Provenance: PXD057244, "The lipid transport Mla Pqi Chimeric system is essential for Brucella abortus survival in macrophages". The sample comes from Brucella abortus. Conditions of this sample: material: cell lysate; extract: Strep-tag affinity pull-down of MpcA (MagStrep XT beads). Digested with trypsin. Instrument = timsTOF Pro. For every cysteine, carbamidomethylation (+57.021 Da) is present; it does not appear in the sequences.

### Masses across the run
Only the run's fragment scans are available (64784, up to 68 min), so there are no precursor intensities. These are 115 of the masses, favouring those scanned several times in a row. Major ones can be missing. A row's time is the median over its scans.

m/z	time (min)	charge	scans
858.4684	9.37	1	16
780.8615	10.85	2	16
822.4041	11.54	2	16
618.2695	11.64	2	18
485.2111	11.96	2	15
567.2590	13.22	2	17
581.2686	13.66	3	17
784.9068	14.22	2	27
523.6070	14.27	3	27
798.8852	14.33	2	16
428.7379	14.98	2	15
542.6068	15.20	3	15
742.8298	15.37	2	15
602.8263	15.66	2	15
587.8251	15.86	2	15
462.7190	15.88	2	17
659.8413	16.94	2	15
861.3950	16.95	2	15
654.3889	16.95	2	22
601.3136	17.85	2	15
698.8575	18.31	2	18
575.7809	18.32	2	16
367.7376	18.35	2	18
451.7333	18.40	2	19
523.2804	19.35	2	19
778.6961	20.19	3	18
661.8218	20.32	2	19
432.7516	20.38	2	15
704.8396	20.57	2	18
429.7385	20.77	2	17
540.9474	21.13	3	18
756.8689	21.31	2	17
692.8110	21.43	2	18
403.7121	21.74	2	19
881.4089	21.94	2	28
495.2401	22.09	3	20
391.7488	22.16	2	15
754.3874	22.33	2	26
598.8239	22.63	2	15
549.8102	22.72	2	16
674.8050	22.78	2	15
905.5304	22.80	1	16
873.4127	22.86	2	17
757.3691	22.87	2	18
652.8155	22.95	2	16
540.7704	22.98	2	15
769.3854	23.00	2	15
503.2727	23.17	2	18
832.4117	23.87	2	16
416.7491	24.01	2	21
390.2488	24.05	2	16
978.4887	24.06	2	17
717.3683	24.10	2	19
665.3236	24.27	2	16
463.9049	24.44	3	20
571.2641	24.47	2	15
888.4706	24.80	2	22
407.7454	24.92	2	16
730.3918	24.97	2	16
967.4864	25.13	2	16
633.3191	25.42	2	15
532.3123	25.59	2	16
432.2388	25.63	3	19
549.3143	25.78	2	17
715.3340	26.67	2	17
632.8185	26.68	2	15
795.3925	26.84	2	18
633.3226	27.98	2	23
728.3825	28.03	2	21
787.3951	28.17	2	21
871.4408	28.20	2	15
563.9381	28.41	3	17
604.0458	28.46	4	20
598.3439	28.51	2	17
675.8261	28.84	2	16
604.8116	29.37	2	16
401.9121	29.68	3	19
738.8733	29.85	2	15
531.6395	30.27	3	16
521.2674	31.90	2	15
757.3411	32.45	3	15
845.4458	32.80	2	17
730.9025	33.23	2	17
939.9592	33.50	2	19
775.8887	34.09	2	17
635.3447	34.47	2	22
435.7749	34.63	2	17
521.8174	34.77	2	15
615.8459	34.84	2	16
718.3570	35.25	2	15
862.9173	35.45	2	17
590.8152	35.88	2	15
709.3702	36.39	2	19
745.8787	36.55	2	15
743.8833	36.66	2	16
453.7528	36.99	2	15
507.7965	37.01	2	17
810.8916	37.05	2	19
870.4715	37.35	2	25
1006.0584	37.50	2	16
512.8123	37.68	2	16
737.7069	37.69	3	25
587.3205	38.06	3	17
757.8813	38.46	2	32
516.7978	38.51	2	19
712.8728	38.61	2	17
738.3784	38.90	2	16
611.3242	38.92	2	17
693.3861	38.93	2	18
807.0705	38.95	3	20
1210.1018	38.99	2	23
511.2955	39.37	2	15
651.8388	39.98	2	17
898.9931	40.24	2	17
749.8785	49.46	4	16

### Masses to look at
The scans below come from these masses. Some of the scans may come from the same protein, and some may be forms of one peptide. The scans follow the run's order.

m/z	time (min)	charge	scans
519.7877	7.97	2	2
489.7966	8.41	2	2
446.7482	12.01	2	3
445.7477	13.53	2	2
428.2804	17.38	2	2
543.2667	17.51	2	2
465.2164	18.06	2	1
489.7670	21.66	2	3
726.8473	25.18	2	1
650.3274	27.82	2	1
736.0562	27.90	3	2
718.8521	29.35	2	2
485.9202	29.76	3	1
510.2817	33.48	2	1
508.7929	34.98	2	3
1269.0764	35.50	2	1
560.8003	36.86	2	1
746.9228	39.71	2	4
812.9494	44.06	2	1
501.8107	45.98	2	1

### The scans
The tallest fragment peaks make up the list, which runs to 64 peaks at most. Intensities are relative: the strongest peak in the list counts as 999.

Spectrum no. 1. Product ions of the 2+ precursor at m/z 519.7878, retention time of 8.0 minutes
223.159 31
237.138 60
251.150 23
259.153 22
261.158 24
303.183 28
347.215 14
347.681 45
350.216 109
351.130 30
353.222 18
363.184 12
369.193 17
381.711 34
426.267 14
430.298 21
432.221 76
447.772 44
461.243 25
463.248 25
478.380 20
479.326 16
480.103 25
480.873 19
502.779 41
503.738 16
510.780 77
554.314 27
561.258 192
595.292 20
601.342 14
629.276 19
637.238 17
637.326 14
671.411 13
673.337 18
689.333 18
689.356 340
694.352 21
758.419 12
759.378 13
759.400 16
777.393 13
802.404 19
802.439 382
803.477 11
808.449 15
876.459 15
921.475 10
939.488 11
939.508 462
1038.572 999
Assignment: VHLKEEGAR, almost certain, 99%
Protein: Glycine--tRNA ligase beta subunit (glyS, Q57EW1)
Annotation: {"b2+": 237.14, "internal-HL": 251.15, "y3+": 303.18, "b3+": 350.22, "y4+": 432.22, "y8-H2O++": 461.24, "precursor-H2O++": 510.78, "y5+": 561.26, "y6+": 689.36, "y7+": 802.44, "y8-H2O+": 921.48, "y8+": 939.51, "precursor+": 1038.57}

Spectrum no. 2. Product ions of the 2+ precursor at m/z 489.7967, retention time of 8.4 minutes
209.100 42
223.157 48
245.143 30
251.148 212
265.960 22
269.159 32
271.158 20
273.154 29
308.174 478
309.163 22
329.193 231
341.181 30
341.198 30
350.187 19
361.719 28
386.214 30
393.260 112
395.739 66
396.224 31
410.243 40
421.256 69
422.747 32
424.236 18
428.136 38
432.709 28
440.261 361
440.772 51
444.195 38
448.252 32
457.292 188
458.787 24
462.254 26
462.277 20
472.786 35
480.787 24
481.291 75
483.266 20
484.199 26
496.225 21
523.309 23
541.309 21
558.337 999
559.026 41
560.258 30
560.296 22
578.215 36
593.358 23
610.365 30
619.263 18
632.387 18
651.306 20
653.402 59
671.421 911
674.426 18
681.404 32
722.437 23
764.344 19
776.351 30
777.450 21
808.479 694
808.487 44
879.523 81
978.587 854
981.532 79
Assignment: VAHLTKPGR, almost certain, 99%
Protein: Glycine--tRNA ligase beta subunit (glyS, Q57EW1)
Annotation: {"y5-NH3++": 271.16, "b3+": 308.17, "y3+": 329.19, "a4+": 393.26, "y7-H2O++": 395.74, "y7-NH3++": 396.22, "b4+": 421.26, "y8++": 440.26, "y4+": 457.29, "precursor-H2O++": 480.79, "precursor-NH3++": 481.29, "y5-NH3+": 541.31, "y5+": 558.34, "b6-H2O+": 632.39, "y6-H2O+": 653.40, "y6+": 671.42, "y7+": 808.48, "y8+": 879.52, "precursor+": 978.59}

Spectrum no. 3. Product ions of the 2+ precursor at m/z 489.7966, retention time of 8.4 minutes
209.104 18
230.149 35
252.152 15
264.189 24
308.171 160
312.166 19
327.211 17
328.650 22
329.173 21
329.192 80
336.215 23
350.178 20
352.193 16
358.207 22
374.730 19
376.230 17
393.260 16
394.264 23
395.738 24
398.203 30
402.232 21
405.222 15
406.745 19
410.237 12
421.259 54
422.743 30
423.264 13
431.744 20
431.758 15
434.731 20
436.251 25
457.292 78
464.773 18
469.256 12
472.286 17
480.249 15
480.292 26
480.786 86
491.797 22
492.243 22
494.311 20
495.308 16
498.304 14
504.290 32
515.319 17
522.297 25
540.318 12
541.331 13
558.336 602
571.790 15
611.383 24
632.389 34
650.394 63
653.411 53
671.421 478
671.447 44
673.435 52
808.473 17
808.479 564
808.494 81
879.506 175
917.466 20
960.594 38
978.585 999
Same precursor as scan 2 and at about the same time. Recurring here: scan 2's b3+, b4+, y3+, y4+, y5+, y6+, y7+ and y8+.
Assignment: VAHLTKPGR, almost certain, 99%
Protein: Glycine--tRNA ligase beta subunit (glyS, Q57EW1)
Annotation: {"internal-AH": 209.10, "internal-TK": 230.15, "b3+": 308.17, "y3-NH3+": 312.17, "y6-H2O++": 327.21, "y3+": 329.19, "y6++": 336.22, "a4+": 393.26, "y7-H2O++": 395.74, "b4+": 421.26, "y8-NH3++": 431.74, "y4+": 457.29, "internal-HLTK": 480.29, "precursor-H2O++": 480.79, "a5+": 494.31, "b5-H2O+": 504.29, "b5+": 522.30, "y5-H2O+": 540.32, "y5+": 558.34, "b6-H2O+": 632.39, "b6+": 650.39, "y6-H2O+": 653.41, "y6+": 671.42, "y7+": 808.48, "y8+": 879.51, "precursor+": 978.59}

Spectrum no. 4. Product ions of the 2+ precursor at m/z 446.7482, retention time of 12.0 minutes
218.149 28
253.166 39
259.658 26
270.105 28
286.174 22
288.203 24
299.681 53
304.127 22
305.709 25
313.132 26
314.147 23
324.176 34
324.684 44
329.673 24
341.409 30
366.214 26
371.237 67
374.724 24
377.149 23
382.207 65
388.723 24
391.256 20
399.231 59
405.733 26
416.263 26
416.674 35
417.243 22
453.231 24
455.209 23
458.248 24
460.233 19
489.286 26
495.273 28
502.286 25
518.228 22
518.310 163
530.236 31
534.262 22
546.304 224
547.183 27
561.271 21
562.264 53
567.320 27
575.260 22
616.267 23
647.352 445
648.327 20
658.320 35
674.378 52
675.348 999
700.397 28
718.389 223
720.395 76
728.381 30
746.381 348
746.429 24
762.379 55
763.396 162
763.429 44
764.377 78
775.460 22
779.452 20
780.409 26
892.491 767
Assignment: LREFEAK, more likely than not, 80%
Protein: Glycine--tRNA ligase beta subunit (glyS, Q57EW1), if the peptide is right
Annotation: {"y2+": 218.15, "b2-NH3+": 253.17, "a3+": 371.24, "b3-NH3+": 382.21, "b3+": 399.23, "a4+": 518.31, "b4+": 546.30, "internal-REFE": 562.26, "a5+": 647.35, "b5-NH3+": 658.32, "b5+": 675.35, "a6+": 718.39, "b6-H2O+": 728.38, "b6+": 746.38, "y6-NH3+": 762.38, "precursor+": 892.49}

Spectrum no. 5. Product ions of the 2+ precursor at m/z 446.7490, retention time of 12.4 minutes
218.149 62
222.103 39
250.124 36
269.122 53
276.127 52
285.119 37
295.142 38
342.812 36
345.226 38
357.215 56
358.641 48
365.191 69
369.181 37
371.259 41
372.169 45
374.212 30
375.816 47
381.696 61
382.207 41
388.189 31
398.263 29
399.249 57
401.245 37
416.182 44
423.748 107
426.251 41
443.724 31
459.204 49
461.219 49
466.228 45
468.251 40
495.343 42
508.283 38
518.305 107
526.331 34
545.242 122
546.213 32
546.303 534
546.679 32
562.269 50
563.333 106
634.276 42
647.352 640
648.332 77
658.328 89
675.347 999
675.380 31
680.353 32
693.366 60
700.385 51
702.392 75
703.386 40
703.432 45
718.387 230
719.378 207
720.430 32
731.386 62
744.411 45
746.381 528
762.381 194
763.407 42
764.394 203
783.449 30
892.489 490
Assignment: LREFEAK, about even, 60%
Protein: Glycine--tRNA ligase beta subunit (glyS, Q57EW1), if the peptide is right
Annotation: {"y2+": 218.15, "y6-NH3++": 381.70, "b3-NH3+": 382.21, "a4+": 518.31, "b4+": 546.30, "a5+": 647.35, "b5-NH3+": 658.33, "b5+": 675.35, "a6+": 718.39, "b6+": 746.38, "y6-NH3+": 762.38, "precursor+": 892.49}

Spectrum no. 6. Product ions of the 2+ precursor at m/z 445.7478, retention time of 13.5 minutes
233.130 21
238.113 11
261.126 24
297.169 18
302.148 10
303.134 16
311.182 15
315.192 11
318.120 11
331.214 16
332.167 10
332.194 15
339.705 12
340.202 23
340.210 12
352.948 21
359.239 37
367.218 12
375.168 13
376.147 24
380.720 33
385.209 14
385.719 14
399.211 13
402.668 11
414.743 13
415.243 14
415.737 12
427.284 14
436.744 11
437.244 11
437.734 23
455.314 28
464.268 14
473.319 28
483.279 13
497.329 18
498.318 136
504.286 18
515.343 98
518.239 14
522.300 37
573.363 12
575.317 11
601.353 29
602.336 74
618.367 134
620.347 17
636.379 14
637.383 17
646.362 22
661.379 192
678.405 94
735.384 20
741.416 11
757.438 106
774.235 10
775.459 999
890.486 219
Assignment: DPYALRR, highly likely, 95%
Protein: Glycine--tRNA ligase beta subunit (glyS, Q57EW1)
Annotation: {"y2+": 331.21, "y5++": 339.71, "b3+": 376.15, "y3-NH3+": 427.28, "precursor-H2O++": 436.74, "precursor-H2O++ M+1": 437.24, "y4-H2O+": 497.33, "y4-NH3+": 498.32, "y4+": 515.34, "y5-NH3+": 661.38, "y5+": 678.41, "y6+": 775.46, "precursor+": 890.49}

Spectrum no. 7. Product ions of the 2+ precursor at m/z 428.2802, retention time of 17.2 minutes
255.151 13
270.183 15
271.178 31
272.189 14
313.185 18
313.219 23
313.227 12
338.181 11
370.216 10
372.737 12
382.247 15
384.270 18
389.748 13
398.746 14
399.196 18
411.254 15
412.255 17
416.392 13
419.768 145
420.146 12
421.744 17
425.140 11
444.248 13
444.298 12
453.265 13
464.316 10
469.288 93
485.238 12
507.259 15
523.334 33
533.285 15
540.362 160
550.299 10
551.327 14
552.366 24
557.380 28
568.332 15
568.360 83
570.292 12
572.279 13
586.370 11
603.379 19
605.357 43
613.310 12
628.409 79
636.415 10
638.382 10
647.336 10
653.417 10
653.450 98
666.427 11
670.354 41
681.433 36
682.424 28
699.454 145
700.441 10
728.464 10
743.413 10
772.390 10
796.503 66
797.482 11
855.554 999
Assignment: RAALGVIR, almost certain, 99%
Protein: Glycine--tRNA ligase beta subunit (glyS, Q57EW1)
Annotation: {"internal-LGV": 270.18, "y2-NH3+": 271.18, "precursor-NH3++": 419.77, "y4+": 444.30, "b5+": 469.29, "a6+": 540.36, "b6-NH3+": 551.33, "y5+": 557.38, "b6+": 568.36, "y6+": 628.41, "a7+": 653.45, "b7+": 681.43, "y7-NH3+": 682.42, "y7+": 699.45, "precursor+": 855.55}

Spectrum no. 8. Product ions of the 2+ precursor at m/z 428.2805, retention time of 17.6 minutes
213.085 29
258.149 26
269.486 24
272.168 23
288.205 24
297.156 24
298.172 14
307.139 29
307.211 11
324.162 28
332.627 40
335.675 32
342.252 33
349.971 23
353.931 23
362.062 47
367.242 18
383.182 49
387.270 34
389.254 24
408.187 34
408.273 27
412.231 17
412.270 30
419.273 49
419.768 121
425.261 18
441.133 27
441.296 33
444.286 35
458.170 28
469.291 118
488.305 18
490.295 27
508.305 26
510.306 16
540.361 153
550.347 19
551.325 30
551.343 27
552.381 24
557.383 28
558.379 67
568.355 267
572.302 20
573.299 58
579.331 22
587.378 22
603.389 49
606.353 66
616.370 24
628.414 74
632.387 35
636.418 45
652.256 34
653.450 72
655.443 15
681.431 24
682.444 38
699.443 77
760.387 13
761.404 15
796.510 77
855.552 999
Same precursor as scan 7 and at about the same time. Shared peaks include that scan's b5+, b6+, b7+, y5+, y6+ and y7+.
Assignment: RAALGVIR, almost certain, 99%
Protein: Glycine--tRNA ligase beta subunit (glyS, Q57EW1)
Annotation: {"y2+": 288.21, "y3+": 387.27, "b4+": 412.27, "precursor-H2O++": 419.27, "precursor-NH3++": 419.77, "a5+": 441.30, "y4+": 444.29, "b5+": 469.29, "y5-NH3+": 540.36, "b6-H2O+": 550.35, "b6-NH3+": 551.33, "y5+": 557.38, "b6+": 568.36, "y6+": 628.41, "b7+": 681.43, "y7+": 699.44, "precursor+": 855.55}

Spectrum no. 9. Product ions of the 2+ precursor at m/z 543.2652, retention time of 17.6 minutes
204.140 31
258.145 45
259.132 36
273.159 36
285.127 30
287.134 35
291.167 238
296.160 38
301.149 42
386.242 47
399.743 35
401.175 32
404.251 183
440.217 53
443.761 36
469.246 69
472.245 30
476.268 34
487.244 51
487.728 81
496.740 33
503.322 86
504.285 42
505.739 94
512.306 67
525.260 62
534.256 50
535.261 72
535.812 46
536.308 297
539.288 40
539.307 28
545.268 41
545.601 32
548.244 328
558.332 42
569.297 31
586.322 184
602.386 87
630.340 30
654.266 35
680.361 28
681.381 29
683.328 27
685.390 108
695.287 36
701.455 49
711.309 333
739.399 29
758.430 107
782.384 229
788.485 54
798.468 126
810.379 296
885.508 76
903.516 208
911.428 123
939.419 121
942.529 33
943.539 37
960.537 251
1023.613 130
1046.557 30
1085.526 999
Assignment: RFEDYVEK, highly likely, 95%
Protein: Glycine--tRNA ligase beta subunit (glyS, Q57EW1)
Annotation: {"y2-H2O+": 258.15, "y2-NH3+": 259.13, "precursor-H2O++": 534.26, "b4+": 548.24, "b5+": 711.31, "a6+": 782.38, "b6+": 810.38, "y7-H2O+": 911.43, "b7+": 939.42, "precursor+": 1085.53}

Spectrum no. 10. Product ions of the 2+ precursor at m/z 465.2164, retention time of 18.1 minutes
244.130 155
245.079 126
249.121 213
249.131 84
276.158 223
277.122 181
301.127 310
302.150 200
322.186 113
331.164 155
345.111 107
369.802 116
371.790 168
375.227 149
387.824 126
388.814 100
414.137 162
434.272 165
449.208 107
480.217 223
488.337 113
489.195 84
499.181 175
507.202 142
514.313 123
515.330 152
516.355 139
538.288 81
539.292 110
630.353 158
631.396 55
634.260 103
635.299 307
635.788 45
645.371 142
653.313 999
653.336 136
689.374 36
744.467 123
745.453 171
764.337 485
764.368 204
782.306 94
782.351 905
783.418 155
Assignment: FEDYVEK, almost certain, 99%
Protein: Glycine--tRNA ligase beta subunit (glyS, Q57EW1)
Annotation: {"internal-ED": 245.08, "a2+": 249.12, "y2+": 276.16, "b2+": 277.12, "y3+": 375.23, "y4+": 538.29, "y5-H2O+": 635.30, "y5+": 653.31, "y6-H2O+": 764.34, "y6+": 782.35}

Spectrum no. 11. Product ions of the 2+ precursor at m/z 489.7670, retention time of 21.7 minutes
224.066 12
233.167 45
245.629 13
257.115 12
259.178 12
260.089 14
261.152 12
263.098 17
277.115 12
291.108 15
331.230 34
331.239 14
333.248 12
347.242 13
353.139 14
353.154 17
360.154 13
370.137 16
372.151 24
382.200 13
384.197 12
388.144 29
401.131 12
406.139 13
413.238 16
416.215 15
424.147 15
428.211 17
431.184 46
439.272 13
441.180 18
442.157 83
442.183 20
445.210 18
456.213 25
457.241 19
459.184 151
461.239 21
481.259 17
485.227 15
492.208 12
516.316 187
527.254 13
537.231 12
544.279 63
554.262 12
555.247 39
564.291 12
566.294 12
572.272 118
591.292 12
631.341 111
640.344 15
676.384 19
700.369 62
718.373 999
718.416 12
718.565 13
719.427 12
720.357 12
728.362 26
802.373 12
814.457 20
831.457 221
Assignment: FLSDGQAIK, almost certain, 99%
Protein: Glycine--tRNA ligase beta subunit (glyS, Q57EW1)
Annotation: {"a2+": 233.17, "internal-SDG": 260.09, "y3+": 331.23, "internal-DGQA": 372.15, "internal-SDGQ": 388.14, "b4-H2O+": 445.21, "y5+": 516.32, "y6+": 631.34, "y7-H2O+": 700.37, "y7+": 718.37, "y8+": 831.46}

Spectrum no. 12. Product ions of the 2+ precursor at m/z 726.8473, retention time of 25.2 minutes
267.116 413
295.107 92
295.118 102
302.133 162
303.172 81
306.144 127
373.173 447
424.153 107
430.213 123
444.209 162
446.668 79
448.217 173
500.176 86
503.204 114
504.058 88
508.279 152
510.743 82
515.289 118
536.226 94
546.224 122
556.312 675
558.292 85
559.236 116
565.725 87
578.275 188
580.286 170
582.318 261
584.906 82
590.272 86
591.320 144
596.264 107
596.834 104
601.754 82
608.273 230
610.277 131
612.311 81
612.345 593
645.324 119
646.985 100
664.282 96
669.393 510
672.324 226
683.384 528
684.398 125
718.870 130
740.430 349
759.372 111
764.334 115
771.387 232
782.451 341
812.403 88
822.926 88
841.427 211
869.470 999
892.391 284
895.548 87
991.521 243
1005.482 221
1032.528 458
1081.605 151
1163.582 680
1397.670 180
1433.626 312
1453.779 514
Assignment: SAFAALQEGQM[Oxidation]QR, highly likely, 90%
Protein: Glycine--tRNA ligase beta subunit (glyS, Q57EW1)
Annotation: {"y2+": 303.17, "b3+": 306.14, "b5-H2O+": 430.21, "b5+": 448.22, "y4+": 578.28, "b7-NH3+": 672.32, "y6+": 764.33, "y7+": 892.39, "y8+": 1005.48}

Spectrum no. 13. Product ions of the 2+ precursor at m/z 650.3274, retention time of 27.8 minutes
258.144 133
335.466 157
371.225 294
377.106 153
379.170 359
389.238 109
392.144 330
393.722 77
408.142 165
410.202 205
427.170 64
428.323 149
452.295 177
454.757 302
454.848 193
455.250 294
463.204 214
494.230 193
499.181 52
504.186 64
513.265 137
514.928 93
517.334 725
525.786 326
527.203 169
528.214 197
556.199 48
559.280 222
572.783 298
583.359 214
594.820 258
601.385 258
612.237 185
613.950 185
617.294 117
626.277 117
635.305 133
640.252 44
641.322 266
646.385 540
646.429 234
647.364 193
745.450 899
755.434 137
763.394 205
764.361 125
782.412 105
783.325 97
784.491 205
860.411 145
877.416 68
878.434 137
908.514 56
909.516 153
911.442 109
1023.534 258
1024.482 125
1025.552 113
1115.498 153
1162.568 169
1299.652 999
Compared with scan 10, the neutral mass is about 370.22 Da heavier. Shifted by that mass: that scan's y2+ to 646.39 (y5+ here), y3+ to 745.45 (y6+ here), y4+ to 908.51 (y7+ here), y5+ to 1023.53 (y8+ here).
Assignment: FEDYVEKLEK, almost certain, 99%
Protein: Glycine--tRNA ligase beta subunit (glyS, Q57EW1)
Annotation: {"y2-H2O+": 258.14, "y3-H2O+": 371.23, "y3+": 389.24, "b3+": 392.14, "internal-EDY": 408.14, "y7++": 454.76, "y4+": 517.33, "precursor-H2O++": 641.32, "y5+": 646.39, "y6+": 745.45, "b6+": 783.33, "y7+": 908.51, "y8+": 1023.53, "b8+": 1024.48, "precursor+": 1299.65}

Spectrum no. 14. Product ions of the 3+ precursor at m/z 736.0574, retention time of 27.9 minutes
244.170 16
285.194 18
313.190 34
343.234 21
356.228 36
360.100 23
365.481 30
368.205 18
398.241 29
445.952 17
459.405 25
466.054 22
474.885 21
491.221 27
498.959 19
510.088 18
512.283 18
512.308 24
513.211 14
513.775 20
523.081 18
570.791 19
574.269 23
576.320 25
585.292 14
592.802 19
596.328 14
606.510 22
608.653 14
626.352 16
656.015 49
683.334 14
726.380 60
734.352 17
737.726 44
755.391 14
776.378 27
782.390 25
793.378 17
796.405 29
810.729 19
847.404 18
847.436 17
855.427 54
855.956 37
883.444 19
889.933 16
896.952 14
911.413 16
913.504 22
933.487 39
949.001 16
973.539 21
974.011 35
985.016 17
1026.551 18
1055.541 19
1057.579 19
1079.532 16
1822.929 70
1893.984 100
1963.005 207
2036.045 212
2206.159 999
Assignment: AVAAALEEHYKPQGPSDVVPK, almost certain, 99%
Protein: Glycine--tRNA ligase beta subunit (glyS, Q57EW1)
Annotation: {"y2+": 244.17, "a4+": 285.19, "b4+": 313.19, "y3+": 343.23, "y10++": 512.28, "y11++": 576.32, "b7+": 626.35, "y13++": 726.38, "b8+": 755.39, "y14-NH3++": 782.39, "y15++": 855.43, "y18-H2O++": 974.01, "y16+": 1822.93, "y17+": 1893.98, "b19+": 1963.01, "y19+": 2036.05, "precursor+": 2206.16}

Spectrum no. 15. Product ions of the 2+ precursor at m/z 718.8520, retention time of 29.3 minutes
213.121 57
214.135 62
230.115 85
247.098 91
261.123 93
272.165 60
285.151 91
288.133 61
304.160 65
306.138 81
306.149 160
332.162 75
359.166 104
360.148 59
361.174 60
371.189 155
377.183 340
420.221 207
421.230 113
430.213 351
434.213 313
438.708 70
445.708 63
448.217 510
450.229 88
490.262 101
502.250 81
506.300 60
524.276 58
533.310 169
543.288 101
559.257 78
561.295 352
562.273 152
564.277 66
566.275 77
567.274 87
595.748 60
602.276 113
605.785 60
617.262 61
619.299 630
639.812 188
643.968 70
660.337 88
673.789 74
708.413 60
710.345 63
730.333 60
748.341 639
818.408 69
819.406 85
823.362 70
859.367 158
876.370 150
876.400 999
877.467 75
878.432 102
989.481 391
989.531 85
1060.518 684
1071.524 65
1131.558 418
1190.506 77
Relative to scan 12, the neutral mass is about 15.99 Da lighter. Recurring here: scan 12's b3+ and b5+. Moved by the same mass: scan 12's y4+ to 562.27, y6+ to 748.34, y7+ to 876.40, y8+ to 989.48.
Assignment: SAFAALQEGQMQR, almost certain, 99%
Protein: Glycine--tRNA ligase beta subunit (glyS, Q57EW1)
Annotation: {"b3-H2O+": 288.13, "b3+": 306.15, "b4-H2O+": 359.17, "b4+": 377.18, "a5+": 420.22, "b5-H2O+": 430.21, "y3+": 434.21, "y7++": 438.71, "b5+": 448.22, "a6+": 533.31, "b6-H2O+": 543.29, "b6+": 561.30, "y4+": 562.27, "y10++": 566.28, "y5-NH3+": 602.28, "y5+": 619.30, "y11++": 639.81, "precursor-NH3++": 710.35, "y6-H2O+": 730.33, "y6+": 748.34, "b8+": 818.41, "y7-NH3+": 859.37, "y7+": 876.40, "y8+": 989.48, "y9+": 1060.52, "y10+": 1131.56}

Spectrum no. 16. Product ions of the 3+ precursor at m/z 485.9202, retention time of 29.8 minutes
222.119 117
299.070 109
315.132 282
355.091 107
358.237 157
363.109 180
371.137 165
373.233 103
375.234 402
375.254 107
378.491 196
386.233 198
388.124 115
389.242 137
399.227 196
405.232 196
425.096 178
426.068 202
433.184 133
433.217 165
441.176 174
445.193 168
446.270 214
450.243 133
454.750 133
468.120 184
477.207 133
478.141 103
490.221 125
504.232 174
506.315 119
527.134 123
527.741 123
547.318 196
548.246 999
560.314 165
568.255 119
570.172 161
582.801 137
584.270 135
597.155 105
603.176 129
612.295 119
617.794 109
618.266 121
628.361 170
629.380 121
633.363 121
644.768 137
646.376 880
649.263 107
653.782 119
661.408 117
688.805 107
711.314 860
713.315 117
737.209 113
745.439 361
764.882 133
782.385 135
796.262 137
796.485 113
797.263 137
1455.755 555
Against scan 13, the neutral mass is about 156.10 Da heavier. Recurring here: that scan's y3+, y5+, y6+ and y7++. Shifted by that mass: scan 13's b3+ to 548.25 (b4+ here).
Assignment: RFEDYVEKLEK, almost certain, 99%
Protein: Glycine--tRNA ligase beta subunit (glyS, Q57EW1)
Annotation: {"y6++": 373.23, "y3+": 389.24, "a3+": 405.23, "b3+": 433.22, "y7++": 454.75, "b4+": 548.25, "y5-H2O+": 628.36, "y5+": 646.38, "b5+": 711.31, "y6+": 745.44, "precursor+": 1455.76}

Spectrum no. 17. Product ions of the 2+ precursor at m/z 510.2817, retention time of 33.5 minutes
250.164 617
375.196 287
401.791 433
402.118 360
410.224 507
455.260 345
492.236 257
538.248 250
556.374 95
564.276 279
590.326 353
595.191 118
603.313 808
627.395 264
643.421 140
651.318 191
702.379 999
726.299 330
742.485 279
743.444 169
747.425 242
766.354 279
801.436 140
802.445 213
Assignment: AFVVLDAER, almost certain, 99%
Protein: Glycine--tRNA ligase beta subunit (glyS, Q57EW1)
Annotation: {"y3+": 375.20, "y5+": 603.31, "y6+": 702.38, "y7+": 801.44}

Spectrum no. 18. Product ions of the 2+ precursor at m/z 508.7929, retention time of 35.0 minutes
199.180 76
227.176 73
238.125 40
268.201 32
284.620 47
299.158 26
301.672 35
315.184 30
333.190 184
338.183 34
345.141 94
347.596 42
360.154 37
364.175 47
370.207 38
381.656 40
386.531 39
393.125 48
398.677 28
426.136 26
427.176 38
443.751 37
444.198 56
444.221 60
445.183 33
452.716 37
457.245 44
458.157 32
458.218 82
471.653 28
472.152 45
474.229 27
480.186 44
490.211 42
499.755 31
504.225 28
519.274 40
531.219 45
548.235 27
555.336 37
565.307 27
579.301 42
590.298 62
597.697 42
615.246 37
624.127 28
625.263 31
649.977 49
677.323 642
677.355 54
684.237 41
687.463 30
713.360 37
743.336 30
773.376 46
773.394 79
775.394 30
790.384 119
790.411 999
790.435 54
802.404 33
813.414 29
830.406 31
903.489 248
Assignment: LLLSQEWK, almost certain, 99%
Protein: Glycine--tRNA ligase beta subunit (glyS, Q57EW1)
Annotation: {"a2+": 199.18, "b2+": 227.18, "y2-H2O+": 315.18, "y2+": 333.19, "internal-SQE": 345.14, "y3-H2O+": 444.22, "internal-SQEW": 531.22, "y4+": 590.30, "y5+": 677.32, "y6-NH3+": 773.38, "y6+": 790.41, "y7+": 903.49}

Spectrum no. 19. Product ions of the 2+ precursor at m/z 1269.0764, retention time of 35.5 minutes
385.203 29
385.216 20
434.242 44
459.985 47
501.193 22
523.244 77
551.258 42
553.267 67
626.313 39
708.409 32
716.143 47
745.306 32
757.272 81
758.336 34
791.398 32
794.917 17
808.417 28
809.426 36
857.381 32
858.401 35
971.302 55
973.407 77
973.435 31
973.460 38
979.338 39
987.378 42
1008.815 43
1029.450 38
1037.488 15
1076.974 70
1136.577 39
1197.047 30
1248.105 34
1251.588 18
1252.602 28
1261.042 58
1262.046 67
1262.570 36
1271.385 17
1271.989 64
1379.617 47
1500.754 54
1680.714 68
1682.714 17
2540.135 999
Assignment: LAAENSGDVDGEQDVDNALANYEK, highly likely, 90%
Protein: Glycine--tRNA ligase beta subunit (glyS, Q57EW1)
Annotation: {"b4+": 385.20, "y4+": 553.27, "b8+": 758.34, "y7-NH3+": 791.40, "y7+": 808.42, "b11+": 1029.45, "y9+": 1037.49, "y20++": 1076.97, "y10+": 1136.58, "y11+": 1251.59, "y11+ M+1": 1252.60, "y12+": 1379.62, "y15+": 1680.71}

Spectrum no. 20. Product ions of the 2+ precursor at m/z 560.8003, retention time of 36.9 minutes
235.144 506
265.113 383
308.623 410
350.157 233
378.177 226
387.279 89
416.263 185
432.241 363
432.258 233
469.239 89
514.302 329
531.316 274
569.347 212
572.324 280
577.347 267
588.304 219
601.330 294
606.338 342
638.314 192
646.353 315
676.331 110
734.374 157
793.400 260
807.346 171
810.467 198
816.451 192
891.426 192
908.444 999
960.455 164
Assignment: VIDFDVDGIK, almost certain, 99%
Protein: Glycine--tRNA ligase beta subunit (glyS, Q57EW1)
Annotation: {"y4+": 432.24, "y5+": 531.32, "y6+": 646.35, "y7+": 793.40, "y8-NH3+": 891.43, "y8+": 908.44}

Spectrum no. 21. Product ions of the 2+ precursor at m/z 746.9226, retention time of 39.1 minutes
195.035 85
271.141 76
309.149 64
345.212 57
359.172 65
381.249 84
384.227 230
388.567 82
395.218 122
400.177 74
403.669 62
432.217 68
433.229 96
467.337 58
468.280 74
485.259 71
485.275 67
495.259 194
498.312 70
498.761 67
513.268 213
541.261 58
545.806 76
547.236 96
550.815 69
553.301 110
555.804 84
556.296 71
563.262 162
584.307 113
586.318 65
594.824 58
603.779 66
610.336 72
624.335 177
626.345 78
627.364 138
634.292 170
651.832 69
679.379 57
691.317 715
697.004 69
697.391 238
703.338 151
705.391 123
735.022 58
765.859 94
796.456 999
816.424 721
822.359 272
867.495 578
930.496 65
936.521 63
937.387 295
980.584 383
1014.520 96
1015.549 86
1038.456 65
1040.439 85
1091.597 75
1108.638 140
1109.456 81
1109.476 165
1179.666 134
Assignment: ELAAQIAPLVGADPK, highly likely, 90%
Protein: Glycine--tRNA ligase beta subunit (glyS, Q57EW1)
Annotation: {"internal-AAQ": 271.14, "internal-APLV": 381.25, "internal-LAAQ": 384.23, "a5+": 485.28, "b5-H2O+": 495.26, "b5+": 513.27, "internal-PLVGAD": 553.30, "y6+": 586.32, "b6+": 626.35, "b7-H2O+": 679.38, "b7+": 697.39, "y8+": 796.46, "y9+": 867.50, "y10+": 980.58, "y11-NH3+": 1091.60, "y11+": 1108.64, "y12+": 1179.67}
Probably co-isolated: IPSAVGYQPTLATDMGAMQER (3+), giving b5+ 468.28, y4+ 563.26, y6+ 691.32, b8+ 816.42, y7+ 822.36, y8+ 937.39, y10+ 1109.48

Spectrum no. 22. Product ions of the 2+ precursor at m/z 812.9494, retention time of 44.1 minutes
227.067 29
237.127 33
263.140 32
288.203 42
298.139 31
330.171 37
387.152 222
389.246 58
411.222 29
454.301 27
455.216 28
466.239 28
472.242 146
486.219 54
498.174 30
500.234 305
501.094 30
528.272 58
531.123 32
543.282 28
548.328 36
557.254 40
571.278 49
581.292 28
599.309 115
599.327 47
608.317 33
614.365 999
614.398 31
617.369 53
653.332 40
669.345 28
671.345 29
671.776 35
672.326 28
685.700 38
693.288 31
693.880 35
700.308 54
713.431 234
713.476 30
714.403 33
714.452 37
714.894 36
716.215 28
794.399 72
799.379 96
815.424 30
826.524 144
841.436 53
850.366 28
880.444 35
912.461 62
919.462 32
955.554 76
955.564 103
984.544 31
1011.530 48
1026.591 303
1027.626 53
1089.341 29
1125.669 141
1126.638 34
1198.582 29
Assignment: AAEDIVAELVPQTIR, almost certain, 99%
Protein: Glycine--tRNA ligase beta subunit (glyS, Q57EW1)
Annotation: {"y2+": 288.20, "b4+": 387.15, "y3+": 389.25, "a5+": 472.24, "b5+": 500.23, "b6-H2O+": 581.29, "b6+": 599.31, "y5+": 614.37, "y6+": 713.43, "b8+": 799.38, "y7+": 826.52, "b9+": 912.46, "y8+": 955.55, "b10+": 1011.53, "y9+": 1026.59, "y10+": 1125.67}

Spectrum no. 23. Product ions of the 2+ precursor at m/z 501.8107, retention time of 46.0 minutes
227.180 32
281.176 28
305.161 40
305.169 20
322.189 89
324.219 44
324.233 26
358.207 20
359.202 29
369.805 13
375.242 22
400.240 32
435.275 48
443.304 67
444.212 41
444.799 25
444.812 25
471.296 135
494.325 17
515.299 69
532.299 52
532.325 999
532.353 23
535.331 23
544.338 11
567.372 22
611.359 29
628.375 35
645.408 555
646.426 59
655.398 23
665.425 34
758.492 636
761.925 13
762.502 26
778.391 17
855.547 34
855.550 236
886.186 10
Assignment: FPLLPLFR, almost certain, 99%
Protein: Glycine--tRNA ligase beta subunit (glyS, Q57EW1)
Annotation: {"y2-NH3+": 305.16, "y2+": 322.19, "y3+": 435.28, "a4+": 443.30, "b4+": 471.30, "y4-NH3+": 515.30, "y4+": 532.33, "y5-NH3+": 628.38, "y5+": 645.41, "y6+": 758.49, "y7+": 855.55}

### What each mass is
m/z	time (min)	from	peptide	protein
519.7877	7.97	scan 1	VHLKEEGAR	glyS
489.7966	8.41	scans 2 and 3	VAHLTKPGR	glyS
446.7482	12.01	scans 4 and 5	LREFEAK (uncertain)	glyS, if the peptide is right
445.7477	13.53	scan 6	DPYALRR	glyS
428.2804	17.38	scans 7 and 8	RAALGVIR	glyS
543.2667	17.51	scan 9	RFEDYVEK	glyS
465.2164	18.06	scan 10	FEDYVEK	glyS
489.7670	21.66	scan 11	FLSDGQAIK	glyS
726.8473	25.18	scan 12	SAFAALQEGQM[Oxidation]QR	glyS
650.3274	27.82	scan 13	FEDYVEKLEK	glyS
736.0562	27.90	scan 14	AVAAALEEHYKPQGPSDVVPK	glyS
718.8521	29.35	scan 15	SAFAALQEGQMQR	glyS
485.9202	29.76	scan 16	RFEDYVEKLEK	glyS
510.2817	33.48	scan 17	AFVVLDAER	glyS
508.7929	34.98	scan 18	LLLSQEWK	glyS
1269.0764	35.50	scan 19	LAAENSGDVDGEQDVDNALANYEK	glyS
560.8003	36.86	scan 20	VIDFDVDGIK	glyS
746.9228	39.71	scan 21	ELAAQIAPLVGADPK	glyS
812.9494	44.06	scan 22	AAEDIVAELVPQTIR	glyS
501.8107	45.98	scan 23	FPLLPLFR	glyS

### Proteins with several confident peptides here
- Scans 1, 2, 3, 6, 7, 8, 9, 10, 11, 12, 13, 14, 15, 16, 17, 18, 19, 20, 21, 22 and 23: 18 peptides of Glycine--tRNA ligase beta subunit (glyS, Q57EW1). These scans cover residues 110-133, 175-184, 194-202, 205-224, 411-425, 466-486, 517-559, 568-591 and 618-626 of its 777 residues. Scans 4 and 5 may belong here too.